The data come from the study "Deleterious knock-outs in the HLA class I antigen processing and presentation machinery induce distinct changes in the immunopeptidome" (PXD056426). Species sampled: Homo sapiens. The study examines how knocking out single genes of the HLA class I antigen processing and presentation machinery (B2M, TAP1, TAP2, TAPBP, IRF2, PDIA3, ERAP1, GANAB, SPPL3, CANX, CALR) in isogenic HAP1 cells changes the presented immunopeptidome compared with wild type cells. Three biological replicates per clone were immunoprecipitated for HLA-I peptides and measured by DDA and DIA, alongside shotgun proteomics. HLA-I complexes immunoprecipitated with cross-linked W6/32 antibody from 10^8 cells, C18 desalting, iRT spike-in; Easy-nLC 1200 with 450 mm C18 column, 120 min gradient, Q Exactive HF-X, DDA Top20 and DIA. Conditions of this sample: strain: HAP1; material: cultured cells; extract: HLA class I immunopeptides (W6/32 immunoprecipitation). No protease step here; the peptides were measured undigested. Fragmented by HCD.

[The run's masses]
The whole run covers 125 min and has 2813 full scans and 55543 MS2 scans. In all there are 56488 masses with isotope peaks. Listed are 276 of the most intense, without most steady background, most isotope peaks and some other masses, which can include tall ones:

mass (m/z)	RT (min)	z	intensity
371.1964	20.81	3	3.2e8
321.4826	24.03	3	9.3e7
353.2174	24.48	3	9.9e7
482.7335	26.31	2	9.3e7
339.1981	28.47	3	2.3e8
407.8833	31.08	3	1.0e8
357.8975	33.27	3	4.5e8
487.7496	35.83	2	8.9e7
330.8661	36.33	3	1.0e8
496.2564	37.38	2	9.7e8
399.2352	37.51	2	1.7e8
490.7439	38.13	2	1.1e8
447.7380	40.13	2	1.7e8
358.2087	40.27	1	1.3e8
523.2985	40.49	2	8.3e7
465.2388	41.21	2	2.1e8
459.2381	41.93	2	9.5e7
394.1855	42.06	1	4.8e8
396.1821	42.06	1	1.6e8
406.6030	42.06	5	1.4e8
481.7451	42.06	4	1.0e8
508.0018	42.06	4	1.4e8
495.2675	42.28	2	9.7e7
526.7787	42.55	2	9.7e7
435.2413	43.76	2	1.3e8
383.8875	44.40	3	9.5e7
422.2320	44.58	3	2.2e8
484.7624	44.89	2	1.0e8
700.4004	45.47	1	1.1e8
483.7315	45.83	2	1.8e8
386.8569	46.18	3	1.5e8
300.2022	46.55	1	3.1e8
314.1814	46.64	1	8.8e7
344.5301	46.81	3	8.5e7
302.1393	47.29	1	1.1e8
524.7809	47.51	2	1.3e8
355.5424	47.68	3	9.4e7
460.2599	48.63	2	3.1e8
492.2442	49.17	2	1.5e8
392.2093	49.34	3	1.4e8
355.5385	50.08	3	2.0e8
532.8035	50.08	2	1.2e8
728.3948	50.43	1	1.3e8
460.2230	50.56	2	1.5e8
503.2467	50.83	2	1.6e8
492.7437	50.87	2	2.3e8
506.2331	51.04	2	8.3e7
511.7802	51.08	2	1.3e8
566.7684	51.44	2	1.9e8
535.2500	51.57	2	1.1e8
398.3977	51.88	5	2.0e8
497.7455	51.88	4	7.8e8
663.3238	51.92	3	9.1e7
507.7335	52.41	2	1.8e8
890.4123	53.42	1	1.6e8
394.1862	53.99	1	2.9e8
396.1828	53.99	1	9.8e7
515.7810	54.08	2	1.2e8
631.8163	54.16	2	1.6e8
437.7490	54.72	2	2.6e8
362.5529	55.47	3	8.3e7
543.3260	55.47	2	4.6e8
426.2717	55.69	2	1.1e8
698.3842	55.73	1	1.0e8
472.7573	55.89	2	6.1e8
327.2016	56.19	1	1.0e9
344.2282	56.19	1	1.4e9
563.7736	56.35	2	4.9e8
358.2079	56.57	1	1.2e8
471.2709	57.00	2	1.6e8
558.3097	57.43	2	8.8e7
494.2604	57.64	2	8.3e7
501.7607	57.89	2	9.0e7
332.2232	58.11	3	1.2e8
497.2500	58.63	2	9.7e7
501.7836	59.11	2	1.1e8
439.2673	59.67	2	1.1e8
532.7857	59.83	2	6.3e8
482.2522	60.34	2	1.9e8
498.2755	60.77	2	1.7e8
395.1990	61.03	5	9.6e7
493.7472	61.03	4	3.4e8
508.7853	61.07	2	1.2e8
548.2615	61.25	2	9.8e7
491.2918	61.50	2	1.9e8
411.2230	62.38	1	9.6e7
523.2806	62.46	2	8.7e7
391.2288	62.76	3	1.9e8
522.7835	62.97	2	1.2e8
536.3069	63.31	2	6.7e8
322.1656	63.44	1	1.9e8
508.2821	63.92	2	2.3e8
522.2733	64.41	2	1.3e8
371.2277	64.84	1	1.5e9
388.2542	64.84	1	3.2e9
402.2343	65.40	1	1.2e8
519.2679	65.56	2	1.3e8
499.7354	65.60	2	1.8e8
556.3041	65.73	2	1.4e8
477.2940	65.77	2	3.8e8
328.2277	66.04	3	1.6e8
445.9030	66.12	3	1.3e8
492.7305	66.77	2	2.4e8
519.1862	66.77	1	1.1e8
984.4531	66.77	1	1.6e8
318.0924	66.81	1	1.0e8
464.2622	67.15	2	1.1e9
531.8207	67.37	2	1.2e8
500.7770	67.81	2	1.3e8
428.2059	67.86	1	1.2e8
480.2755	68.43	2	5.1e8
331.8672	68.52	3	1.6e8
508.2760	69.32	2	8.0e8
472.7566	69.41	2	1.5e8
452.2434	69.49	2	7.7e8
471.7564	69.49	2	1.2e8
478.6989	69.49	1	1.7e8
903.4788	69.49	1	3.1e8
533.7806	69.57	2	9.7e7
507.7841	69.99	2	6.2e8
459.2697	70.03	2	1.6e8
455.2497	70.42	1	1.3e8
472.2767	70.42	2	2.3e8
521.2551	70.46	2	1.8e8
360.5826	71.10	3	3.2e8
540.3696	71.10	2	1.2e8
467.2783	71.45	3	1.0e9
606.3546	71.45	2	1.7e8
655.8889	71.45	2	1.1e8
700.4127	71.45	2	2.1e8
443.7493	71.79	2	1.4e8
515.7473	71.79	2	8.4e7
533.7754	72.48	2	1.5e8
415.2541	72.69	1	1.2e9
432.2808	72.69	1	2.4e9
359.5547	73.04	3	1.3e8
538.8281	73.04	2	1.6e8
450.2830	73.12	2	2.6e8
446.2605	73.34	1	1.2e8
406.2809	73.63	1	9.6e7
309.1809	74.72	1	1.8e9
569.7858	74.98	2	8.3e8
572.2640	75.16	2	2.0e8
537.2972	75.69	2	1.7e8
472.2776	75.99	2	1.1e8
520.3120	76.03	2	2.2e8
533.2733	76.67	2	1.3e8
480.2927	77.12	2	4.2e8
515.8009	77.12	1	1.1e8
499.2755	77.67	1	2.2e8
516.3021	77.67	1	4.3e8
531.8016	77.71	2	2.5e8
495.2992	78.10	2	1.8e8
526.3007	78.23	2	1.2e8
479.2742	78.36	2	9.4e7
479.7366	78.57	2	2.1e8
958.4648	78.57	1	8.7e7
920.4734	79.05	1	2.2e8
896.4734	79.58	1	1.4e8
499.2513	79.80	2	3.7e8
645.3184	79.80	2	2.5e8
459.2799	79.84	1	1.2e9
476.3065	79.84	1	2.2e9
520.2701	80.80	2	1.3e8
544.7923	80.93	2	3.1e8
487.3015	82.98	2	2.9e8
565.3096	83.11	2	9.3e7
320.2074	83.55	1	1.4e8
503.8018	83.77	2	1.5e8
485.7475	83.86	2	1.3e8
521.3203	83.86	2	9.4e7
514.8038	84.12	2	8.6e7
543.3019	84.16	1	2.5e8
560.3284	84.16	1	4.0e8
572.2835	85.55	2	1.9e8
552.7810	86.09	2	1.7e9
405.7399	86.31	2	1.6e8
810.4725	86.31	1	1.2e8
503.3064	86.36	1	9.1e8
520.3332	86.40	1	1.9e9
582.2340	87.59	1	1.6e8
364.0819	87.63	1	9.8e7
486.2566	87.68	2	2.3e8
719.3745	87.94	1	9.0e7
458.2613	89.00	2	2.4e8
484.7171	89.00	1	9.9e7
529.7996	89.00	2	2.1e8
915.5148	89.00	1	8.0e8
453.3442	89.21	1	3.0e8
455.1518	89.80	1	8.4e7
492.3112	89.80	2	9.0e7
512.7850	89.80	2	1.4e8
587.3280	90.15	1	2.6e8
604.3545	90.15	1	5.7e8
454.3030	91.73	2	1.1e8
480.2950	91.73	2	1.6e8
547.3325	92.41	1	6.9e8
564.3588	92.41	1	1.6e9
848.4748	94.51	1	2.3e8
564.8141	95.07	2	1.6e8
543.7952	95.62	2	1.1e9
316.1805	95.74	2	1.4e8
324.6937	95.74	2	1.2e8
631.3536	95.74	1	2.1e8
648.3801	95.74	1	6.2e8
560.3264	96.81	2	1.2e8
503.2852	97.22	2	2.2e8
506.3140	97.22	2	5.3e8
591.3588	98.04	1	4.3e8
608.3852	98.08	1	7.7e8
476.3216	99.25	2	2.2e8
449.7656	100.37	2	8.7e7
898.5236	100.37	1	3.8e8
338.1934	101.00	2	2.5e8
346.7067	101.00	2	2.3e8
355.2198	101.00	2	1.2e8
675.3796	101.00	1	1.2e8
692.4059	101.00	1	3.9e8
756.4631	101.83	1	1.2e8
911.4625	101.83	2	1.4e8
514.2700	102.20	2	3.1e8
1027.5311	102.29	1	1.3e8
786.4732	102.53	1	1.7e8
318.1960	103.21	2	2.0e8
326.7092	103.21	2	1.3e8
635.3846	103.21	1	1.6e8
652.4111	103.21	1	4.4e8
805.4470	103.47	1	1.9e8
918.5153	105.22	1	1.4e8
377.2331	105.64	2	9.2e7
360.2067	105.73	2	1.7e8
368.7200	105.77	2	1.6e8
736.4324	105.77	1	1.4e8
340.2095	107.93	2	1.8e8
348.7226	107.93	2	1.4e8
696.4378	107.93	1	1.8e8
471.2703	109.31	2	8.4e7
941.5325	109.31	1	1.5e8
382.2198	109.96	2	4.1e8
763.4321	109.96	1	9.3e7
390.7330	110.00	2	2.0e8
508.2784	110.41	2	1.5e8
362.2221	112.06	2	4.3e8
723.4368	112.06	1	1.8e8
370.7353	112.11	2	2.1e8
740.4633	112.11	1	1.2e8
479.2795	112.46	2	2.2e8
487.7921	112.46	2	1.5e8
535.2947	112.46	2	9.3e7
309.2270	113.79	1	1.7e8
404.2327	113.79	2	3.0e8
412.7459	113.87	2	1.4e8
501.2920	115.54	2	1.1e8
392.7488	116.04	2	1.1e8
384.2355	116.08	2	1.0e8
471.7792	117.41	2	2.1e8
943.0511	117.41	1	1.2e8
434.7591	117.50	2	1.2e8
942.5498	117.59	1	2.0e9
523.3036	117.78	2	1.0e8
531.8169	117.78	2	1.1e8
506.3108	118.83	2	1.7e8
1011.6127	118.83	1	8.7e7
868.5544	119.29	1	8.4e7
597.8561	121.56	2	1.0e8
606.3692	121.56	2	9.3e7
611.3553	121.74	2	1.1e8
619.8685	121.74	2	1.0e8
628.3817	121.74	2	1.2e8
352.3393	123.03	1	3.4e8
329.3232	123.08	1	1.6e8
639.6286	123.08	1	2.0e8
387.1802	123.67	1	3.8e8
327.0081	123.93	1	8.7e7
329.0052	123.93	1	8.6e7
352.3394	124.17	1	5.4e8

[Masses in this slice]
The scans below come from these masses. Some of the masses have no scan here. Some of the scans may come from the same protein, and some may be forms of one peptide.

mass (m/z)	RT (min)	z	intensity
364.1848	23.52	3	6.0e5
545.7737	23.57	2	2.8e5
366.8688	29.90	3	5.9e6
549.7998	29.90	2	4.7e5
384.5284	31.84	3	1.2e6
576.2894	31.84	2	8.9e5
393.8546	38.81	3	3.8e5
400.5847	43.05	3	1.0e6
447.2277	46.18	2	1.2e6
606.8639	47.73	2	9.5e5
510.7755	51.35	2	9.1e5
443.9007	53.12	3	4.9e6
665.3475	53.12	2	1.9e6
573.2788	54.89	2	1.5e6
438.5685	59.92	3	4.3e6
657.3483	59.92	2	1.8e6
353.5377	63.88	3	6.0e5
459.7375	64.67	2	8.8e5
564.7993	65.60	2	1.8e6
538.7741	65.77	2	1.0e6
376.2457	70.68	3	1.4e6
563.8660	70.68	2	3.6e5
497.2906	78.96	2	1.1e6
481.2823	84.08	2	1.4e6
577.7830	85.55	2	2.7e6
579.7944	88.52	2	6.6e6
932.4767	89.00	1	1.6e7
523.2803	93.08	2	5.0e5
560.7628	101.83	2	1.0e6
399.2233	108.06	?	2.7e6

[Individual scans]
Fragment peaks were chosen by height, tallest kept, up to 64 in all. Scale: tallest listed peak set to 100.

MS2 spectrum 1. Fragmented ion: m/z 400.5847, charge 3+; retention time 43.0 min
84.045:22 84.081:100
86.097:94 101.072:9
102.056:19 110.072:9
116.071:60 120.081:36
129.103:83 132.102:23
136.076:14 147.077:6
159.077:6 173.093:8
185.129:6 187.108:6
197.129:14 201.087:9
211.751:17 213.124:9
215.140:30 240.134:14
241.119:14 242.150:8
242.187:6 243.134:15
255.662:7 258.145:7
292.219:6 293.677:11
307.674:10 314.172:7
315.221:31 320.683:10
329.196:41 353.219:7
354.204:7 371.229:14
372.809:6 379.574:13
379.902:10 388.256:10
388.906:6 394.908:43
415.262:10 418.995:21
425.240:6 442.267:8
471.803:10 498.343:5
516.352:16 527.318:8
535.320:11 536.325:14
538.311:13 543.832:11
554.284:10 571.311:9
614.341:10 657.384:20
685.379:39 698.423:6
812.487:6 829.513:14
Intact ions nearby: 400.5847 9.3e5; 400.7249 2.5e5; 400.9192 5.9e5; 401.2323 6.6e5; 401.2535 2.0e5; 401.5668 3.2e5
Proposed sequence: KEIAELKKQL
Probability correct: 0.99
Source protein: Eukaryotic translation initiation factor 2-alpha kinase 1 (EIF2AK1, Q9BQI3)
Labelled peaks: K-NH3 immonium (84.08), L/I immonium (86.10), precursor-NH3^3 (394.91), y5^2 (315.22), y1 (132.10), E-H2O immonium (84.05), E immonium (102.06), y4 (516.35), y2-NH3 (243.13), y9^2 (536.33), b3 (371.23), b2-H2O (240.13), y7 (829.51), b2-NH3 (241.12), b5-NH3 (554.28), y8^2 (471.80), y7^2 (415.26), y3 (388.26), Q immonium (101.07), b4-NH3^2 (213.12), b5 (571.31), y2-H2O (242.15), y9-H2O^2 (527.32), b4 (442.27), b3-H2O (353.22), b2 (258.15), int(EIA) (314.17), b3-NH3 (354.20), b7 (812.49), b4-NH3 (425.24), y4-H2O (498.34)

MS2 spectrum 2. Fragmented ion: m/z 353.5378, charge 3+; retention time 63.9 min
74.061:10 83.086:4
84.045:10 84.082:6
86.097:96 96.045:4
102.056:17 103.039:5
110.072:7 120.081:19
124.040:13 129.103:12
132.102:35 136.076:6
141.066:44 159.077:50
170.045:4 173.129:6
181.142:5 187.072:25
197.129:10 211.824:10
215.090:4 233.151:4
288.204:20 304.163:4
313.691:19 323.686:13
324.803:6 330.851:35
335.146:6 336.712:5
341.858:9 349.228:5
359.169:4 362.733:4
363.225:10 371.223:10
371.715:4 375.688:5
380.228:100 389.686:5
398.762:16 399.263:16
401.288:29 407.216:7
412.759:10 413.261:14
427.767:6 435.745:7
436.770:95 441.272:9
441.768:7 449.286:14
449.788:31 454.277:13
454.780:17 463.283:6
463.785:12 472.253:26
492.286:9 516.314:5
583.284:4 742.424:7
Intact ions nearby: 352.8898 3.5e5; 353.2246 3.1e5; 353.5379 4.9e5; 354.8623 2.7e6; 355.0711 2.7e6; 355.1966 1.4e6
Proposed sequence: GELSRDLRL
Probability correct: 0.99
Source protein: Zinc finger CCHC domain-containing protein 12 (ZCCHC12, Q6PEW1)
Labelled peaks: y6^2 (380.23), L/I immonium (86.10), y7^2 (436.77), a2 (159.08), y1 (132.10), y3 (401.29), int(LSRD) (472.25), b2 (187.07), y2 (288.20), E immonium (102.06), E-H2O immonium (84.05), y6-H2O^2 (371.22), y8-H2O^2 (492.29), y6-NH3 (742.42), y7-H2O^2 (427.77), y5^2 (336.71), y4 (516.31), int(SRD) (359.17), y6-NH3^2 (371.72)

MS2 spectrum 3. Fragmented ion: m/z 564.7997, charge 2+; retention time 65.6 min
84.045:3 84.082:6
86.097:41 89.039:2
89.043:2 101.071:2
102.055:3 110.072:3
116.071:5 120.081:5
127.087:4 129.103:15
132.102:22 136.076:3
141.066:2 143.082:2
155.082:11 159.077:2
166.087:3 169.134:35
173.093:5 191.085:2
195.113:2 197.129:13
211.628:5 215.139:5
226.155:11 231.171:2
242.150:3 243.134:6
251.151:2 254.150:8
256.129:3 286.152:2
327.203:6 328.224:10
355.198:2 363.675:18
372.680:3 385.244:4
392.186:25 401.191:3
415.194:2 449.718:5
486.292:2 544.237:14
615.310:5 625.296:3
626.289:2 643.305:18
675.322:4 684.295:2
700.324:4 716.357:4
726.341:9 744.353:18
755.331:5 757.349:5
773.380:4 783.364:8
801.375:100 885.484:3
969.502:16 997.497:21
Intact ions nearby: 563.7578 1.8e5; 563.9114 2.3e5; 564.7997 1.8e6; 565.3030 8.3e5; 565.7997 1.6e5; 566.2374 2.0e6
Proposed sequence: REEEVTGPVI
Probability correct: 0.99
Source protein: U5 small nuclear ribonucleoprotein 200 kDa helicase (SNRNP200, O75643)
Labelled peaks: b7 (801.38), L/I immonium (86.10), int(PV-CO) (169.13), b7-H2O^2 (392.19), y1 (132.10), b9 (997.50), b6-H2O^2 (363.68), b6 (744.35), b5 (643.31), a9 (969.50), b4 (544.24), int(PV) (197.13), int(GP) (155.08), y3 (328.22), b6-H2O (726.34), int(GPV) (254.15), b7-H2O (783.36), a5 (615.31), b8^2 (449.72), int(GP-CO) (127.09), a7 (773.38), y4 (385.24), a6 (716.36), E-H2O immonium (84.05), E immonium (102.06), b7^2 (401.19), b6^2 (372.68), b5-H2O (625.30), int(TGP) (256.13), int(VTGP) (355.20), y5 (486.29), y2 (231.17), b3 (415.19), b2 (286.15), int(TG) (159.08), int(TG-H2O) (141.07)

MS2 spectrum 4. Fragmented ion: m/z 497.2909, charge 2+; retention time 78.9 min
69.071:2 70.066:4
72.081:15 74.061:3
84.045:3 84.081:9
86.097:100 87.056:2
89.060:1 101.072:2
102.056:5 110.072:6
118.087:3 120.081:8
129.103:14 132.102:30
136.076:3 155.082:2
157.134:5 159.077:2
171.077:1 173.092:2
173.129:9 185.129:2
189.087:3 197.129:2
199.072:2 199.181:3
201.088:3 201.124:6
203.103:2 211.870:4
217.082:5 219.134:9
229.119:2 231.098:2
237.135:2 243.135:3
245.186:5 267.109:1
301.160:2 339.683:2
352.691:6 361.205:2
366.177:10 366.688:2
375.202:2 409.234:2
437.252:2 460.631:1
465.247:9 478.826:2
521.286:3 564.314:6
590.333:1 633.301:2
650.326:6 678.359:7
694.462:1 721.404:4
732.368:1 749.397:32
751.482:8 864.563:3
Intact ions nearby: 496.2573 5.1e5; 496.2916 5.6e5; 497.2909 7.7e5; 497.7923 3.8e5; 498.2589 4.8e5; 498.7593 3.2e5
Proposed sequence: VEHVVNAIL
Probability correct: 0.99
Source protein: L-xylulose reductase (DCXR, Q7Z4W1)
Labelled peaks: L/I immonium (86.10), b7 (749.40), y1 (132.10), V immonium (72.08), b3 (366.18), b4 (465.25), b6 (678.36), b5 (564.31), H immonium (110.07), a2 (201.12), y2 (245.19), int(AI-CO) (157.13), E immonium (102.06), a7 (721.40), E-H2O immonium (84.05), int(AI) (185.13), b7-NH3^2 (366.69), b6^2 (339.68), b2 (229.12), b7^2 (375.20), a4 (437.25), N immonium (87.06), int(HV) (237.14), b7-NH3 (732.37), int(EH) (267.11)

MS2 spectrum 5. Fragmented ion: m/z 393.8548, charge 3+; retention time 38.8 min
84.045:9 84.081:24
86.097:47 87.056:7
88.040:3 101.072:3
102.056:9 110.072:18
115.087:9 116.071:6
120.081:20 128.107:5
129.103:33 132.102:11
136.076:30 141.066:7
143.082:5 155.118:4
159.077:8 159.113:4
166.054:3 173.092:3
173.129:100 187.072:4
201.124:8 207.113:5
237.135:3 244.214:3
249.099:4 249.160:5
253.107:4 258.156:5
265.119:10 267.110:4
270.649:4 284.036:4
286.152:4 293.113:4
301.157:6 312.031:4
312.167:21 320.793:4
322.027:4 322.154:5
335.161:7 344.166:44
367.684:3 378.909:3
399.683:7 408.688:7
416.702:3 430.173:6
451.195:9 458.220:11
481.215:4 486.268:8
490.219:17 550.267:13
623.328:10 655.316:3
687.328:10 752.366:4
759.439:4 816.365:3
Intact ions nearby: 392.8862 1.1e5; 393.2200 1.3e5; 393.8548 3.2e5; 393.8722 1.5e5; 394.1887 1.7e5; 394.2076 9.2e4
Proposed sequence: SLYEHVERM[Oxidation]
Probability correct: 0.99
Source protein: Pleckstrin homology domain-containing family M member 1 (PLEKHM1, Q9Y4G2)
Labelled peaks: a2 (173.13), L/I immonium (86.10), y5^2 (344.17), Y immonium (136.08), y5-CH4SO^2 (312.17), H immonium (110.07), y7^2 (490.22), y4 (550.27), y7-CH4SO^2 (458.22), int(YE-CO) (265.12), y5 (687.33), y5-CH4SO (623.33), E-H2O immonium (84.05), E immonium (102.06), y3 (451.20), b2 (201.12), y4-CH4SO (486.27), y5-H2O^2 (335.16), y6^2 (408.69), y6-H2O^2 (399.68), int(YEH) (430.17), y2-CH4SO (258.16), y2 (322.15), int(EH-H2O) (249.10), int(EH) (267.11), int(YE) (293.11), y6-CH4SO (752.37), y7-H2O^2 (481.22), int(ER) (286.15), int(HV) (237.14), y6 (816.37), y1 (166.05)

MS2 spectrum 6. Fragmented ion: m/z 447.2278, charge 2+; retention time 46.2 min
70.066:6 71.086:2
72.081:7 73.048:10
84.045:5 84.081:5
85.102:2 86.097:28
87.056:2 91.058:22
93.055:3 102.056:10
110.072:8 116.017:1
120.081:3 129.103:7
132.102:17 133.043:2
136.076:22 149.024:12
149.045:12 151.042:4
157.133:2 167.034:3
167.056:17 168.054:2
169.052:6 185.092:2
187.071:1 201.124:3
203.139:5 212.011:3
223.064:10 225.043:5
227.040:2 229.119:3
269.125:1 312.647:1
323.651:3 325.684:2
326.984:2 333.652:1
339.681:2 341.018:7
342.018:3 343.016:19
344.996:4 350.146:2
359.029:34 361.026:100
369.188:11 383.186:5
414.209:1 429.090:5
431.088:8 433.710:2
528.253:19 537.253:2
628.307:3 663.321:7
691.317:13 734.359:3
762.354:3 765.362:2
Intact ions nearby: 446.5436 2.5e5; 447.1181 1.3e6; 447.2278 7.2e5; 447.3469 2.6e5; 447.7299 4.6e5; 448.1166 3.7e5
Proposed sequence: REGANYAL
Probability correct: 0.95
Source protein: Beta-1,4-glucuronyltransferase 1 (B4GAT1, O43505)
Labelled peaks: L/I immonium (86.10), Y immonium (136.08), b5 (528.25), y1 (132.10), b6 (691.32), E immonium (102.06), a6 (663.32), E-H2O immonium (84.05), y2 (203.14), a7 (734.36), b7 (762.35), N immonium (87.06), b4 (414.21), b2-NH3 (269.13)

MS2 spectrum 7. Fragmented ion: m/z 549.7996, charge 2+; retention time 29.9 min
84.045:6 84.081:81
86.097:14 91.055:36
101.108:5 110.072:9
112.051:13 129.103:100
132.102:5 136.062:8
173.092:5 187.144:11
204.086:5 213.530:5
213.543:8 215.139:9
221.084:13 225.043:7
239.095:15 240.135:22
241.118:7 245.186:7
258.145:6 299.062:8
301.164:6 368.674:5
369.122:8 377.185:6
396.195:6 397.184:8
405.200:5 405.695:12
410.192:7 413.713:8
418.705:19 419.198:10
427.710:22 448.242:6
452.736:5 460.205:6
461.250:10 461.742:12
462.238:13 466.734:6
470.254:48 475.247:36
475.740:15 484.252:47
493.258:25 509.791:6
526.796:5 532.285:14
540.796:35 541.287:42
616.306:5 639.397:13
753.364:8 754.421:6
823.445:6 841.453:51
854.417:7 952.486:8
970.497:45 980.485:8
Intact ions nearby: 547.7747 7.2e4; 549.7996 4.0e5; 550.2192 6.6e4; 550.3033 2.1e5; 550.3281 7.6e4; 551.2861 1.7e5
Proposed sequence: KESDRHTLL
Probability correct: 0.99
Source protein: Translocation protein SEC63 homolog (SEC63, Q9UGP8)
Labelled peaks: K-NH3 immonium (84.08), y7 (841.45), b8^2 (484.25), y8 (970.50), precursor-NH3^2 (541.29), b8-H2O^2 (475.25), precursor-H2O^2 (540.80), b7^2 (427.71), b2-H2O (240.14), b7-H2O^2 (418.71), b8-NH3^2 (475.74), L/I immonium (86.10), y5 (639.40), int(TL-CO) (187.14), b7-NH3^2 (419.20), int(TL) (215.14), H immonium (110.07), b6 (753.36), y8-H2O (952.49), b2-NH3 (241.12), y2 (245.19), b7 (854.42), b4 (460.21), b6^2 (377.19), b2 (258.15), E-H2O immonium (84.05), y7-H2O (823.45), y6 (754.42), y1 (132.10), b6-NH3^2 (368.67), b5 (616.31), a1 (101.11)

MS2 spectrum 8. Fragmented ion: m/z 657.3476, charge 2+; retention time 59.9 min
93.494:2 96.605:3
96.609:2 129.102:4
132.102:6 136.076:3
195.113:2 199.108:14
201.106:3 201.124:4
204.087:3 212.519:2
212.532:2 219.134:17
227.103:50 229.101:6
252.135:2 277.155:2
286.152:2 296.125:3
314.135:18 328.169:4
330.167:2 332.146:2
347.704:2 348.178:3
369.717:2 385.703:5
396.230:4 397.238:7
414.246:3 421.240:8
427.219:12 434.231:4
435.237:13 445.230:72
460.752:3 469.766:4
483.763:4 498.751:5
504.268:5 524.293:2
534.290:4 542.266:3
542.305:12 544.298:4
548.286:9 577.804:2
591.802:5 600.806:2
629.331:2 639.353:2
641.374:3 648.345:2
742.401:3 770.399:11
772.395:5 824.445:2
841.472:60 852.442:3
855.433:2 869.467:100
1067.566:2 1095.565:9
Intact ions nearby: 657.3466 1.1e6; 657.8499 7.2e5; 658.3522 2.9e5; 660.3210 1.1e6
Proposed sequence: REKQPMVPESL
Probability correct: 0.99
Source protein: DNA replication licensing factor MCM7 (MCM7, P33993)
Labelled peaks: b7 (869.47), y4 (445.23), a7 (841.47), int(PE) (227.10), int(PES) (314.14), y2 (219.13), int(PE-CO) (199.11), b7^2 (435.24), b4 (542.31), y4-H2O (427.22), b6 (770.40), b9^2 (548.29), b9 (1095.57), y1 (132.10), int(PM) (229.10), b10^2 (591.80), b6^2 (385.70), y7 (772.40), y5 (544.30), b8^2 (483.76), y2-H2O (201.12), int(PMV) (328.17), b7-NH3 (852.44), y3 (348.18), int(PM-CO) (201.11), a6 (742.40), int(PES-H2O) (296.13), b3 (414.25), b2 (286.15), b4-H2O (524.29), y3-H2O (330.17), precursor-H2O^2 (648.35), b5 (639.35), a9 (1067.57)

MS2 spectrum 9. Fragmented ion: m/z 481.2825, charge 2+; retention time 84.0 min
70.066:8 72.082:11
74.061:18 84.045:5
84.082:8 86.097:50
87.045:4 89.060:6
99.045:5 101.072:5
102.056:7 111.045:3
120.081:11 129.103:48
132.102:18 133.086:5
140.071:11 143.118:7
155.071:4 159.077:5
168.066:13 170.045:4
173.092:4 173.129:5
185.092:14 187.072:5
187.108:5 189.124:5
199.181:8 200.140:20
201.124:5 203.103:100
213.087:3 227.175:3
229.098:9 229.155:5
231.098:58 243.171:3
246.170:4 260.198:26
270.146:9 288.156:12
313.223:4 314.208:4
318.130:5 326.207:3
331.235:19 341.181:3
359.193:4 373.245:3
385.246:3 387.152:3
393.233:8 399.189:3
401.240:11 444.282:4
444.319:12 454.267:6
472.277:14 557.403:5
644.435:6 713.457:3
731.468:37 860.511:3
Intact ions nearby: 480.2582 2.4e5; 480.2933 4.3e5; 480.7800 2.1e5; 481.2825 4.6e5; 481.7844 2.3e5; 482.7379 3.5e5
Proposed sequence: TESSLLAKL
Probability correct: 0.99
Source protein: Dual specificity protein kinase TTK (TTK, P33981)
Labelled peaks: a2 (203.10), b2 (231.10), L/I immonium (86.10), y7 (731.47), y2 (260.20), int(AK) (200.14), y3 (331.24), a1 (74.06), y1 (132.10), precursor-H2O^2 (472.28), y4 (444.32), int(SSL) (288.16), int(SSLL) (401.24), int(SSL-H2O) (270.15), int(LL-CO) (199.18), K-NH3 immonium (84.08), E immonium (102.06), y6 (644.44), int(SL-CO) (173.13), y5 (557.40), b3 (318.13), E-H2O immonium (84.05), int(SL) (201.12), y3-NH3 (314.21), y3-H2O (313.22), y7-H2O (713.46), int(LL) (227.18), y8 (860.51), b4-H2O (387.15), y2-NH3 (243.17), b2-H2O (213.09), int(SLLA) (385.25)

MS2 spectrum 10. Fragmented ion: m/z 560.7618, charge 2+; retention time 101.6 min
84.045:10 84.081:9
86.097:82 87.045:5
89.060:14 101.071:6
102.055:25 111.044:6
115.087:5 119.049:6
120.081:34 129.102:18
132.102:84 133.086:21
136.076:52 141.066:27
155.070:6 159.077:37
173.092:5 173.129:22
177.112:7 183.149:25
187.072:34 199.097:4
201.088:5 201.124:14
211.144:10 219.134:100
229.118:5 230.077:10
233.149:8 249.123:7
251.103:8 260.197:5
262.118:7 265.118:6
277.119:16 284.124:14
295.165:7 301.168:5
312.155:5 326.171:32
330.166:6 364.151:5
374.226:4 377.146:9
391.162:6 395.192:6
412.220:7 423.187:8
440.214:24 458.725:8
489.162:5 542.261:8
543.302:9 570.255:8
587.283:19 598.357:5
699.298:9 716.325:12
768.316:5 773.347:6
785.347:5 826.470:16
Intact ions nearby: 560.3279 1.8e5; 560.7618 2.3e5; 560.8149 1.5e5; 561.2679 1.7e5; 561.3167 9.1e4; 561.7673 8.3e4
Proposed sequence: GEPLDNFESL
Probability correct: 0.98
Source protein: Geminin (GMNN, O75496)
Labelled peaks: y2 (219.13), y1 (132.10), L/I immonium (86.10), a2 (159.08), F immonium (120.08), b2 (187.07), int(PLD) (326.17), E immonium (102.06), int(PL-CO) (183.15), int(PLDN) (440.21), int(PLDNF) (587.28), int(FE) (277.12), y2-H2O (201.12), b3 (284.12), int(PLDNFE) (716.33), int(PL) (211.14), E-H2O immonium (84.05), int(DN) (230.08), int(DNF) (377.15), int(NF) (262.12), int(FE-CO) (249.12), y3-H2O (330.17), int(NFE) (391.16), b7 (773.35), int(FES) (364.15), int(LD) (229.12)

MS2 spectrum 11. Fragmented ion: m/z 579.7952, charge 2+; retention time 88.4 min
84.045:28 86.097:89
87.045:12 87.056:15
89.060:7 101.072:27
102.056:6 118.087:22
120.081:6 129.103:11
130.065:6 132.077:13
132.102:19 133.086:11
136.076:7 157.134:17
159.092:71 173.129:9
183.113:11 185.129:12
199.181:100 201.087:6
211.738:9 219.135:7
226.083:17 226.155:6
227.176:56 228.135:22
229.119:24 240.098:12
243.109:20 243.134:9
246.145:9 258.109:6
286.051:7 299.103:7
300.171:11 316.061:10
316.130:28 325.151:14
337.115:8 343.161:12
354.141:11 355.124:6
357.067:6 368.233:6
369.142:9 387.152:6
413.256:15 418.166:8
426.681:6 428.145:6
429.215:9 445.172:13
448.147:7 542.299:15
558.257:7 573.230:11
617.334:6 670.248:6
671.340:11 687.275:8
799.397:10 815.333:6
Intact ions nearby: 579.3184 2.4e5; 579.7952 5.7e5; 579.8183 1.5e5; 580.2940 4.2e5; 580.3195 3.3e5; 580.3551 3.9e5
Proposed sequence: ILWEEQNQV
Probability correct: 0.99
Source protein: Mitogen-activated protein kinase kinase kinase 15 (MAP3K15, Q6ZN16)
Labelled peaks: a2 (199.18), L/I immonium (86.10), W immonium (159.09), b2 (227.18), int(WE) (316.13), E-H2O immonium (84.05), Q immonium (101.07), y2-NH3 (229.12), y1 (118.09), y2-H2O (228.14), int(QN) (243.11), b3 (413.26), N immonium (87.06), b4 (542.30), int(WEE) (445.17), int(EQ-H2O) (240.10), y3-NH3 (343.16), int(LW) (300.17), b5 (671.34), int(WEEQ) (573.23), b6 (799.40), int(EEQ-H2O) (369.14), y2 (246.15), int(LWE) (429.22), int(LWEE) (558.26), E immonium (102.06), int(EQ) (258.11), int(EEQ) (387.15)

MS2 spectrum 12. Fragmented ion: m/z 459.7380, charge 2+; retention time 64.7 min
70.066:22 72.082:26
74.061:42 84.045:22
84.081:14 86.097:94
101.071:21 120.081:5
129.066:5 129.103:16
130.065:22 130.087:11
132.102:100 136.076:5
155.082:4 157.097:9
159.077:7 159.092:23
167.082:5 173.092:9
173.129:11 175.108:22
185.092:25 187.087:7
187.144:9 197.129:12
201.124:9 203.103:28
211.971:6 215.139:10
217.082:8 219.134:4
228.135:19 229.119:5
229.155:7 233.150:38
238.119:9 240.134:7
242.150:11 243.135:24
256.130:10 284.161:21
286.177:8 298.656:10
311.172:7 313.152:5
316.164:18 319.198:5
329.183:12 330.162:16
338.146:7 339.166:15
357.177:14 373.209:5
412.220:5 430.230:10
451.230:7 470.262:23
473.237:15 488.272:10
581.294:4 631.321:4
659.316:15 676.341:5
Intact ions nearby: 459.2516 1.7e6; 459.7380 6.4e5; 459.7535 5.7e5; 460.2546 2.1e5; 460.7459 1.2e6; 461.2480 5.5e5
Proposed sequence: KEASGWQL
Probability correct: 0.98
Source protein: SH3KBP1-binding protein 1 (SHKBP1, Q8TBC3)
Labelled peaks: y1 (132.10), L/I immonium (86.10), y2-NH3 (243.14), W immonium (159.09), E-H2O immonium (84.05), Q immonium (101.07), b6^2 (330.16), b5 (473.24), b6 (659.32), K-NH3 immonium (84.08), b3 (329.18), y2-H2O (242.15), b2-H2O (240.13), precursor-NH3^2 (451.23), b3-H2O (311.17), a6 (631.32)

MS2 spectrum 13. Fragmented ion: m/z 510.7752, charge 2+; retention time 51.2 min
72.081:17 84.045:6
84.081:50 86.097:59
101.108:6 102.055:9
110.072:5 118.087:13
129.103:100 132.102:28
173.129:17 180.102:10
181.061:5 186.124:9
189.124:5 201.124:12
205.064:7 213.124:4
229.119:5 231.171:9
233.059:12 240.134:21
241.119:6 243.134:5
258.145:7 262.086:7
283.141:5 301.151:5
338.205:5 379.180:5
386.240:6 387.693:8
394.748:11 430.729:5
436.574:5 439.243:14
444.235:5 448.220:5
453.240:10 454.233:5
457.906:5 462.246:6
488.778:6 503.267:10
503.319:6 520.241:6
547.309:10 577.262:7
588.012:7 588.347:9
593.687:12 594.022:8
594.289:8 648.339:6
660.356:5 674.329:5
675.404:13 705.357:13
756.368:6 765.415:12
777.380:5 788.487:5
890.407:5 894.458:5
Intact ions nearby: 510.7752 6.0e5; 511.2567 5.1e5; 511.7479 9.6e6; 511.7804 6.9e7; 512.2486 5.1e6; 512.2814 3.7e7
Proposed sequence: CEIKEKTGL
Probability correct: 0.90
Source protein: Pre-B-cell leukemia transcription factor 2 (PBX2, P40425) (or a close relative)
Labelled peaks: L/I immonium (86.10), K-NH3 immonium (84.08), y1 (132.10), y6 (675.40), y4-NH3^2 (201.12), b2 (233.06), y7^2 (394.75), y5 (547.31), E immonium (102.06), a2 (205.06), K immonium (101.11), E-H2O immonium (84.05), int(KEK) (386.24), y2 (189.12), y7 (788.49), y6^2 (338.21)

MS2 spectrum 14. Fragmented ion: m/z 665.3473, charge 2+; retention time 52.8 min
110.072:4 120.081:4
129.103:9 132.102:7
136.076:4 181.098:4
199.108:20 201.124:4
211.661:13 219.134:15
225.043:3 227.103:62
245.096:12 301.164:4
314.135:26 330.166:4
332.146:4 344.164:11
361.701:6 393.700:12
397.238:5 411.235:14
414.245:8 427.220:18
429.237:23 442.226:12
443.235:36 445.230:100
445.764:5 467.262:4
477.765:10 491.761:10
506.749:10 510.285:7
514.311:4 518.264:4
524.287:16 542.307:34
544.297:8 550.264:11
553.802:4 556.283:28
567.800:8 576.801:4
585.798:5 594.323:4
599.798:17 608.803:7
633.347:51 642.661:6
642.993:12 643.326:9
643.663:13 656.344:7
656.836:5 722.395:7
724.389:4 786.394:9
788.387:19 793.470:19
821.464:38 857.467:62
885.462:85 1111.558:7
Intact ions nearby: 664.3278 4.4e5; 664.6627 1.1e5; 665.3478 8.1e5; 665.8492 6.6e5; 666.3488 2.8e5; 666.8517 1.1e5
Compared with scan 8, this peptide measures about 16.00 Da heavier. The peaks in common include scan 8's b3, b4, y1, y2, y4 and y5. Moved by the same mass, divided by the ion's charge: scan 8's b6 to 786.39, b6^2 to 393.70, b7 to 885.46, b7^2 to 443.24, b8^2 to 491.76.
Proposed sequence: REKQPM[Oxidation]VPESL
Probability correct: 0.99
Source protein: DNA replication licensing factor MCM7 (MCM7, P33993)
Labelled peaks: y4 (445.23), b7 (885.46), a7 (857.47), int(PE) (227.10), precursor-CH4SO^2 (633.35), b7-CH4SO (821.46), b7^2 (443.24), b4 (542.31), b9^2 (556.28), int(PES) (314.14), int(PE-CO) (199.11), y7 (788.39), y4-H2O (427.22), b10^2 (599.80), y2 (219.13), b6^2 (393.70), int(PM[Oxidation]) (245.10), int(PM[Oxidation]V) (344.16), b8^2 (491.76), b6 (786.39), y5 (544.30), b3 (414.25), b9 (1111.56), b6-CH4SO (722.40), precursor-H2O^2 (656.34), y1 (132.10), precursor-NH3^2 (656.84), y3-H2O (330.17), y7-CH4SO (724.39), y2-H2O (201.12), a4 (514.31)

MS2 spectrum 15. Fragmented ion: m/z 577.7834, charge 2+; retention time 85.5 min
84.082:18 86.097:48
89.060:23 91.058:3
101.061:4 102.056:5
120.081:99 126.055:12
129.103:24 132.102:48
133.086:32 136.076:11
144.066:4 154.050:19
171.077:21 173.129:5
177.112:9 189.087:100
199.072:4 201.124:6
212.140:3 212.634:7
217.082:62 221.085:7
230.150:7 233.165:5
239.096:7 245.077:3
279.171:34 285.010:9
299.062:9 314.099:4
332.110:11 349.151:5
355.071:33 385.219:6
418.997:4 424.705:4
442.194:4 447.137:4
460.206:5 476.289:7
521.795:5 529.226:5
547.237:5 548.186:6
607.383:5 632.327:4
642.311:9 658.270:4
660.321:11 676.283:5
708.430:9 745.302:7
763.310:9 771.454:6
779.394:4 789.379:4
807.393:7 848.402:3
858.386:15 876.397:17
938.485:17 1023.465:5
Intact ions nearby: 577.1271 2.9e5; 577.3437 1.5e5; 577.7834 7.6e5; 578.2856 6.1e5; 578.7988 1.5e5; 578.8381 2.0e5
Proposed sequence: SEDDTKSLFL
Probability correct: 0.99
Source protein: Proteasome activator complex subunit 4 (PSME4, Q14997)
Labelled peaks: a2 (189.09), F immonium (120.08), b2 (217.08), y1 (132.10), L/I immonium (86.10), y2 (279.17), K-NH3 immonium (84.08), y8 (938.49), b8 (876.40), b8-H2O (858.39), b3 (332.11), b7 (763.31), y6 (708.43), int(KSLF) (476.29), b7-H2O (745.30), int(TK) (230.15), b5 (548.19), int(SL) (201.12), y5 (607.38), b9 (1023.47), int(SL-CO) (173.13), b6 (676.28), E immonium (102.06), int(DDTK) (460.21), b2-H2O (199.07), b4 (447.14), b3-H2O (314.10), b6-H2O (658.27), int(TK-H2O) (212.14), a8 (848.40), int(ED) (245.08)

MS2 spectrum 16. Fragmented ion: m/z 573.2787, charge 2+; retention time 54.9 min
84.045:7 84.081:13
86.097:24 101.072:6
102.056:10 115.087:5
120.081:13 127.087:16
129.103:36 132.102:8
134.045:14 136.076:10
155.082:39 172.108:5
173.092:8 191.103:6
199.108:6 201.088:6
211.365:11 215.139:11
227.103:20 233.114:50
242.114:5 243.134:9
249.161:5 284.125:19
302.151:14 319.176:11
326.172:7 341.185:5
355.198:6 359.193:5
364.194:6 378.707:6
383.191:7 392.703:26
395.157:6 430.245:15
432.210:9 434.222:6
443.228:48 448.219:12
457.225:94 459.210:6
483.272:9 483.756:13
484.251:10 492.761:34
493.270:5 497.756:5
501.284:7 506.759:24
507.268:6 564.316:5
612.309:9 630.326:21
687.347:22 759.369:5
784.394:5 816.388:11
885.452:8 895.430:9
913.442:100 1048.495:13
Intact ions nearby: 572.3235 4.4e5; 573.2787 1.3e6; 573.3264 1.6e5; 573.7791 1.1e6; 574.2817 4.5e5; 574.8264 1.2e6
Proposed sequence: PGFKAEGPEVD
Probability correct: 0.99
Source protein: Neuroblast differentiation-associated protein AHNAK (AHNAK, Q09666)
Labelled peaks: b9 (913.44), b9^2 (457.23), y2 (233.11), b2 (155.08), b8^2 (392.70), b10^2 (506.76), b7 (687.35), b6 (630.33), int(PE) (227.10), int(EGP) (284.13), a2 (127.09), b4 (430.25), b3 (302.15), y1 (134.05), y10 (1048.50), K-NH3 immonium (84.08), F immonium (120.08), b9-H2O^2 (448.22), E immonium (102.06), b5-NH3 (484.25), b9-H2O (895.43), b6-H2O (612.31), b5-H2O (483.27), a9 (885.45), int(AE-CO) (173.09), int(PEV) (326.17), int(GPEV) (383.19), b5 (501.28), E-H2O immonium (84.05), int(AE) (201.09), y4 (459.21), int(PE-CO) (199.11), b10-H2O^2 (497.76), b8 (784.39)

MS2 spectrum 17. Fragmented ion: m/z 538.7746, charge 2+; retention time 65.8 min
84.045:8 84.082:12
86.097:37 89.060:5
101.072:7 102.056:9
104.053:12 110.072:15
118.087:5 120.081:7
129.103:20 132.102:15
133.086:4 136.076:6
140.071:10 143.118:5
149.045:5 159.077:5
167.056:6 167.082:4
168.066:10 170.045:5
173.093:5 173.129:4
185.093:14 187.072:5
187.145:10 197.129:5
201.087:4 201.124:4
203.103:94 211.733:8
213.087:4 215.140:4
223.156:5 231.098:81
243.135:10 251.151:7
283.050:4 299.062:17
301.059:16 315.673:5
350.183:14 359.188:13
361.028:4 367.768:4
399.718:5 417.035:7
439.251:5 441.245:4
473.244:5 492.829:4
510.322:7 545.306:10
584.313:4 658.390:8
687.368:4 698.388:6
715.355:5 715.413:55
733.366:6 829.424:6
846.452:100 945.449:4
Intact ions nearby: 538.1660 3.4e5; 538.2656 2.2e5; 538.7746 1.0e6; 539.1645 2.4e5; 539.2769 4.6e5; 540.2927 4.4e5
Proposed sequence: TEMGLREQL
Probability correct: 0.99
Source protein: Protein FAM199X (FAM199X, Q6PEV8)
Labelled peaks: y7 (846.45), a2 (203.10), b2 (231.10), y6 (715.41), L/I immonium (86.10), y1 (132.10), M immonium (104.05), y2-NH3 (243.14), y4 (545.31), E immonium (102.06), E-H2O immonium (84.05), y5 (658.39), Q immonium (101.07), y7-NH3 (829.42), y6-NH3 (698.39), b2-H2O (213.09), b8 (945.45)

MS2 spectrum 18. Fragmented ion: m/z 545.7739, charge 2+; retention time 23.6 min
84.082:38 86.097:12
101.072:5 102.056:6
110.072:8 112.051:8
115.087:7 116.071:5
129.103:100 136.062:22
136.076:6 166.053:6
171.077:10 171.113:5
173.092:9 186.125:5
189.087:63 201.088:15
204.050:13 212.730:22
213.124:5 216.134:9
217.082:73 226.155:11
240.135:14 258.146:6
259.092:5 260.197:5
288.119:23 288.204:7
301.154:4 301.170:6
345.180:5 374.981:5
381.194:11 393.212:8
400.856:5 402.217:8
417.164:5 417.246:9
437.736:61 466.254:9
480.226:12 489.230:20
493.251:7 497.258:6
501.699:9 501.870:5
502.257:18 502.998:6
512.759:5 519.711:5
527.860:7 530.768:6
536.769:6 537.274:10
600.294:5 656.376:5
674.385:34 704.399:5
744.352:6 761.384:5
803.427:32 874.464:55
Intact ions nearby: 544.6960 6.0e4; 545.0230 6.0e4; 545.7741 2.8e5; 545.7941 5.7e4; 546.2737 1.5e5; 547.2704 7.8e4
Proposed sequence: SEAEEKERL
Probability correct: 0.99
Source protein: Hepatocyte growth factor-regulated tyrosine kinase substrate (HGS, O14964)
Labelled peaks: b2 (217.08), a2 (189.09), y7^2 (437.74), y7 (874.46), K-NH3 immonium (84.08), y5 (674.39), y6 (803.43), b3 (288.12), y8^2 (502.26), int(EA) (201.09), int(EK-H2O) (240.14), b8^2 (480.23), L/I immonium (86.10), y3 (417.25), int(EA-CO) (173.09), y6-H2O^2 (393.21), y6^2 (402.22), y8-H2O^2 (493.25), y2 (288.20), precursor-H2O^2 (536.77), E immonium (102.06), int(EK) (258.15), y5-H2O (656.38), b4 (417.16), int(EE) (259.09)

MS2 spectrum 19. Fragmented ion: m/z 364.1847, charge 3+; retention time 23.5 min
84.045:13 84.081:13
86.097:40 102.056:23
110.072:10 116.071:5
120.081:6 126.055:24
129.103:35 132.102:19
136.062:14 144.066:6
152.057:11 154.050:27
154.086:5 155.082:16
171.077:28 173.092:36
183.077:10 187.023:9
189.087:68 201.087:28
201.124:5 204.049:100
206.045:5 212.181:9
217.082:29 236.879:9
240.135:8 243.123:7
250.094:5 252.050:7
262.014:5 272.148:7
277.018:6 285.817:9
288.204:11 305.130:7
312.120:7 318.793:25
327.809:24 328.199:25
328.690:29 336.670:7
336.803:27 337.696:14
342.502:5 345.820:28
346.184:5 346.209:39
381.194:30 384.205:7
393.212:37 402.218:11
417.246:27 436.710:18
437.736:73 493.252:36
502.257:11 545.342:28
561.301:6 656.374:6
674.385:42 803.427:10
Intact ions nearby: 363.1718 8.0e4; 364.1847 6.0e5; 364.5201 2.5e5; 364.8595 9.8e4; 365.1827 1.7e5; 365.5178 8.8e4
Same neutral mass as scan 18, in a different charge state and at about the same time. Shared peaks include that scan's b2, y2, y3, y5, y6, y6^2, y7^2 and y8^2.
Proposed sequence: SEAEEKERL
Probability correct: 0.99
Source protein: Hepatocyte growth factor-regulated tyrosine kinase substrate (HGS, O14964)
Labelled peaks: y7^2 (437.74), a2 (189.09), y5 (674.39), L/I immonium (86.10), y6-H2O^2 (393.21), y8-H2O^2 (493.25), b2 (217.08), y5-H2O^2 (328.69), y4 (545.34), y3 (417.25), E immonium (102.06), y1 (132.10), y5^2 (337.70), K-NH3 immonium (84.08), E-H2O immonium (84.05), y8^2 (502.26), y6^2 (402.22), y2 (288.20), y6 (803.43), y5-H2O (656.37)

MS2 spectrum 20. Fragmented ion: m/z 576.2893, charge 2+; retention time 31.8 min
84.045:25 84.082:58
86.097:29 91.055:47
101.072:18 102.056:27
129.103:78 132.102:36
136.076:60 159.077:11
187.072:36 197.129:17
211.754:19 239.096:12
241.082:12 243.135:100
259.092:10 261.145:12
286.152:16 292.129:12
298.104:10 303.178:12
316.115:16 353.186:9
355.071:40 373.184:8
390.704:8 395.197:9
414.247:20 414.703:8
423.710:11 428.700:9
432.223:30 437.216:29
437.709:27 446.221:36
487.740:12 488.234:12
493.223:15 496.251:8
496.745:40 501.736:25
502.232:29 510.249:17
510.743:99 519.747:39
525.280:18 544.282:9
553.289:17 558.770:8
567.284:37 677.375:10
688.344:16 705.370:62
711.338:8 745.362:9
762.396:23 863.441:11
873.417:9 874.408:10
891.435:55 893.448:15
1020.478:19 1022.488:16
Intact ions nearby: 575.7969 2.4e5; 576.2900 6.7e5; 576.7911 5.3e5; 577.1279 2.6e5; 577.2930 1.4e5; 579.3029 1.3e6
Proposed sequence: REKYQGEEL
Probability correct: 0.99
Source protein: Mitogen-activated protein kinase kinase kinase 15 (MAP3K15, Q6ZN16)
Labelled peaks: y2-H2O (243.14), b8^2 (510.74), b5 (705.37), Y immonium (136.08), K-NH3 immonium (84.08), b7 (891.44), precursor-H2O^2 (567.28), int(GE) (187.07), y1 (132.10), b7^2 (446.22), L/I immonium (86.10), b8-NH3^2 (502.23), b7-H2O^2 (437.22), b7-NH3^2 (437.71), E immonium (102.06), E-H2O immonium (84.05), b8-H2O^2 (501.74), b6 (762.40), b3 (414.25), b8 (1020.48), Q immonium (101.07), b5-NH3 (688.34), b2 (286.15), int(GEE) (316.12), int(EE-H2O) (241.08), y2 (261.15), int(YQ) (292.13), a7 (863.44), int(GE-CO) (159.08), int(GEE-H2O) (298.10), int(EE) (259.09), b7-NH3 (874.41), a5 (677.38), b7-H2O (873.42), b6-NH3 (745.36), b5^2 (353.19), b6-NH3^2 (373.18)

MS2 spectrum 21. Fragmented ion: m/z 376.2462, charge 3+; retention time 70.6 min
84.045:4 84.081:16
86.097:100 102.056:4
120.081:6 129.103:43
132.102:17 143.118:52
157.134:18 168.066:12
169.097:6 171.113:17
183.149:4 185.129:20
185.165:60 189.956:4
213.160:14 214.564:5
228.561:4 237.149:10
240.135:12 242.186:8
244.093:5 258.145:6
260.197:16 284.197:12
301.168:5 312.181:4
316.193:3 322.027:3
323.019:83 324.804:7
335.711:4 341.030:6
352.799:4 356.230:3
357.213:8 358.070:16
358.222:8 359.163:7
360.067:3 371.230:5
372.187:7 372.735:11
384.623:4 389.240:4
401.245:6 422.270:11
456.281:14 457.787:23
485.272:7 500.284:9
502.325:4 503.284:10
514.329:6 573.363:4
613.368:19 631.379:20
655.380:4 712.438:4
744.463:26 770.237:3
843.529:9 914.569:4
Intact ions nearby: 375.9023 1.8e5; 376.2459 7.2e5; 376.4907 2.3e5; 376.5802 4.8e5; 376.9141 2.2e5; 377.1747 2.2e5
Proposed sequence: VLAVLKNEKL
Probability correct: 0.99
Source protein: U5 small nuclear ribonucleoprotein 200 kDa helicase (SNRNP200, O75643)
Labelled peaks: L/I immonium (86.10), a2 (185.17), int(AV-CO) (143.12), y6 (744.46), y8^2 (457.79), y5 (631.38), int(LA) (185.13), y5-H2O (613.37), int(LA-CO) (157.13), int(AV) (171.11), y1 (132.10), K-NH3 immonium (84.08), y2 (260.20), b2 (213.16), b3 (284.20), int(EK-H2O) (240.14), y6^2 (372.74), y7^2 (422.27), y4 (503.28), int(KNEK) (500.28), y7 (843.53), y2-H2O (242.19), int(KNE) (372.19), y4-H2O (485.27), int(EK) (258.15), y9^2 (514.33), y3-H2O (371.23), int(NE) (244.09), E-H2O immonium (84.05), y8 (914.57), E immonium (102.06), y3 (389.24), int(LKN) (356.23), y5^2 (316.19)

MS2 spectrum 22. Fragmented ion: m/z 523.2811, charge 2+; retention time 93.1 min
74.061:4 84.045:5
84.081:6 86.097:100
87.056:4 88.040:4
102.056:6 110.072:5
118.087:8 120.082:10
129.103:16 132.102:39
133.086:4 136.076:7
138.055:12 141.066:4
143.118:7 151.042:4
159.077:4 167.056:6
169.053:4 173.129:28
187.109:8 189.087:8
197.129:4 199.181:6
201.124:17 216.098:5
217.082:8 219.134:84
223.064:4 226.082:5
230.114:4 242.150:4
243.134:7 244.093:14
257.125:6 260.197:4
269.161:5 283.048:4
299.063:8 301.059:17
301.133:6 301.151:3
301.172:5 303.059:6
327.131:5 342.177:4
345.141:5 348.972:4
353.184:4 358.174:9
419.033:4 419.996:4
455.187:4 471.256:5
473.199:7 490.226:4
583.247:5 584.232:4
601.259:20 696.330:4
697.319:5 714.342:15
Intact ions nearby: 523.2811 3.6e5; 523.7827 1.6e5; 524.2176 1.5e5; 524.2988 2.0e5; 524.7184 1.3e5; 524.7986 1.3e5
Proposed sequence: NETQQIISL
Probability correct: 0.99
Source protein: RUN and FYVE domain-containing protein 2 (RUFY2, Q8WXA3)
Labelled peaks: L/I immonium (86.10), y2 (219.13), y1 (132.10), b5 (601.26), y2-H2O (201.12), b6 (714.34), b2 (244.09), int(TQQ) (358.17), b4 (473.20), int(QQ) (257.13), E immonium (102.06), b2-H2O (226.08), b6-NH3 (697.32), b5-H2O (583.25), a2 (216.10), E-H2O immonium (84.05), int(TQQI) (471.26), b3 (345.14), b3-H2O (327.13), T immonium (74.06), int(TQ) (230.11), b5-NH3 (584.23), int(QI) (242.15), b4-H2O (455.19), b6-H2O (696.33), a1 (87.06)

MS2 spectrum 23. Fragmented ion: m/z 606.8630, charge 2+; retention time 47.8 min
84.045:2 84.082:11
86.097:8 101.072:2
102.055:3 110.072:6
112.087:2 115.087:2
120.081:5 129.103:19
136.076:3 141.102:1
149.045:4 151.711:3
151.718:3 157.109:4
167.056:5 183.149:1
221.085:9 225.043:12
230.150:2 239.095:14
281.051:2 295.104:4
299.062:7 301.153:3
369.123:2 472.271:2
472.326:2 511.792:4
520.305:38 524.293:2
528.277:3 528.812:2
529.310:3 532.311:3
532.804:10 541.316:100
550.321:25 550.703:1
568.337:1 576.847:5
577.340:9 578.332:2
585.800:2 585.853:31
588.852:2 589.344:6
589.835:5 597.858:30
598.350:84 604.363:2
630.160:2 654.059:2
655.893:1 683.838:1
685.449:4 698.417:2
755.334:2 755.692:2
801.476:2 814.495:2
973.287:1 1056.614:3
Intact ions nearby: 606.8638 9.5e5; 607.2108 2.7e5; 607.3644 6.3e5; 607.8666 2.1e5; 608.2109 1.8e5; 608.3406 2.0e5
Proposed sequence: unassigned

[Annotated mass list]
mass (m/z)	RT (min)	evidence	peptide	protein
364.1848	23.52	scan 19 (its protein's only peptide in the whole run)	SEAEEKERL	HGS (rests on one peptide)
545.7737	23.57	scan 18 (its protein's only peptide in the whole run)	SEAEEKERL	HGS (rests on one peptide)
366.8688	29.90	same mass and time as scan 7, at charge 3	KESDRHTLL	SEC63
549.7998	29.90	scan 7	KESDRHTLL	SEC63
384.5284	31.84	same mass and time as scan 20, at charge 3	REKYQGEEL	MAP3K15
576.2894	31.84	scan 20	REKYQGEEL	MAP3K15
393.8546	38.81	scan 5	SLYEHVERM[Oxidation]	PLEKHM1
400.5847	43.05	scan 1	KEIAELKKQL	EIF2AK1
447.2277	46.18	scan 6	REGANYAL	B4GAT1
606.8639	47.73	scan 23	unassigned	-
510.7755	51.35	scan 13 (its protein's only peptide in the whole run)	CEIKEKTGL	PBX2 (or a close relative) (rests on one peptide)
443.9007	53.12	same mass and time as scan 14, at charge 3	REKQPM[Oxidation]VPESL	MCM7
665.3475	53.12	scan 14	REKQPM[Oxidation]VPESL	MCM7
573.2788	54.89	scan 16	PGFKAEGPEVD	AHNAK
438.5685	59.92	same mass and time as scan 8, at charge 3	REKQPMVPESL	MCM7
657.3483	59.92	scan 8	REKQPMVPESL	MCM7
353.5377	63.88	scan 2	GELSRDLRL	ZCCHC12
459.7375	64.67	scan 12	KEASGWQL	SHKBP1
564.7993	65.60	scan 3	REEEVTGPVI	SNRNP200
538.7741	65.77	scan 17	TEMGLREQL	FAM199X
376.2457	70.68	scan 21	VLAVLKNEKL	SNRNP200
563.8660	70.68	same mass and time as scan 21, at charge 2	VLAVLKNEKL	SNRNP200
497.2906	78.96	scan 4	VEHVVNAIL	DCXR
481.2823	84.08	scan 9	TESSLLAKL	TTK
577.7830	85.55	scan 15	SEDDTKSLFL	PSME4
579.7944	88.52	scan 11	ILWEEQNQV	MAP3K15
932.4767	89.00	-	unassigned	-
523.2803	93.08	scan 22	NETQQIISL	RUFY2
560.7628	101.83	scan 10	GEPLDNFESL	GMNN
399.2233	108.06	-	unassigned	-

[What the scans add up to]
- Scans 3 and 21: 2 peptides of U5 small nuclear ribonucleoprotein 200 kDa helicase (SNRNP200, O75643). These scans cover residues 139-148 and 2043-2052 of its 2136 residues.
- Scans 11 and 20: 2 peptides of Mitogen-activated protein kinase kinase kinase 15 (MAP3K15, Q6ZN16). These scans cover residues 255-263 and 1018-1026 of its 1313 residues.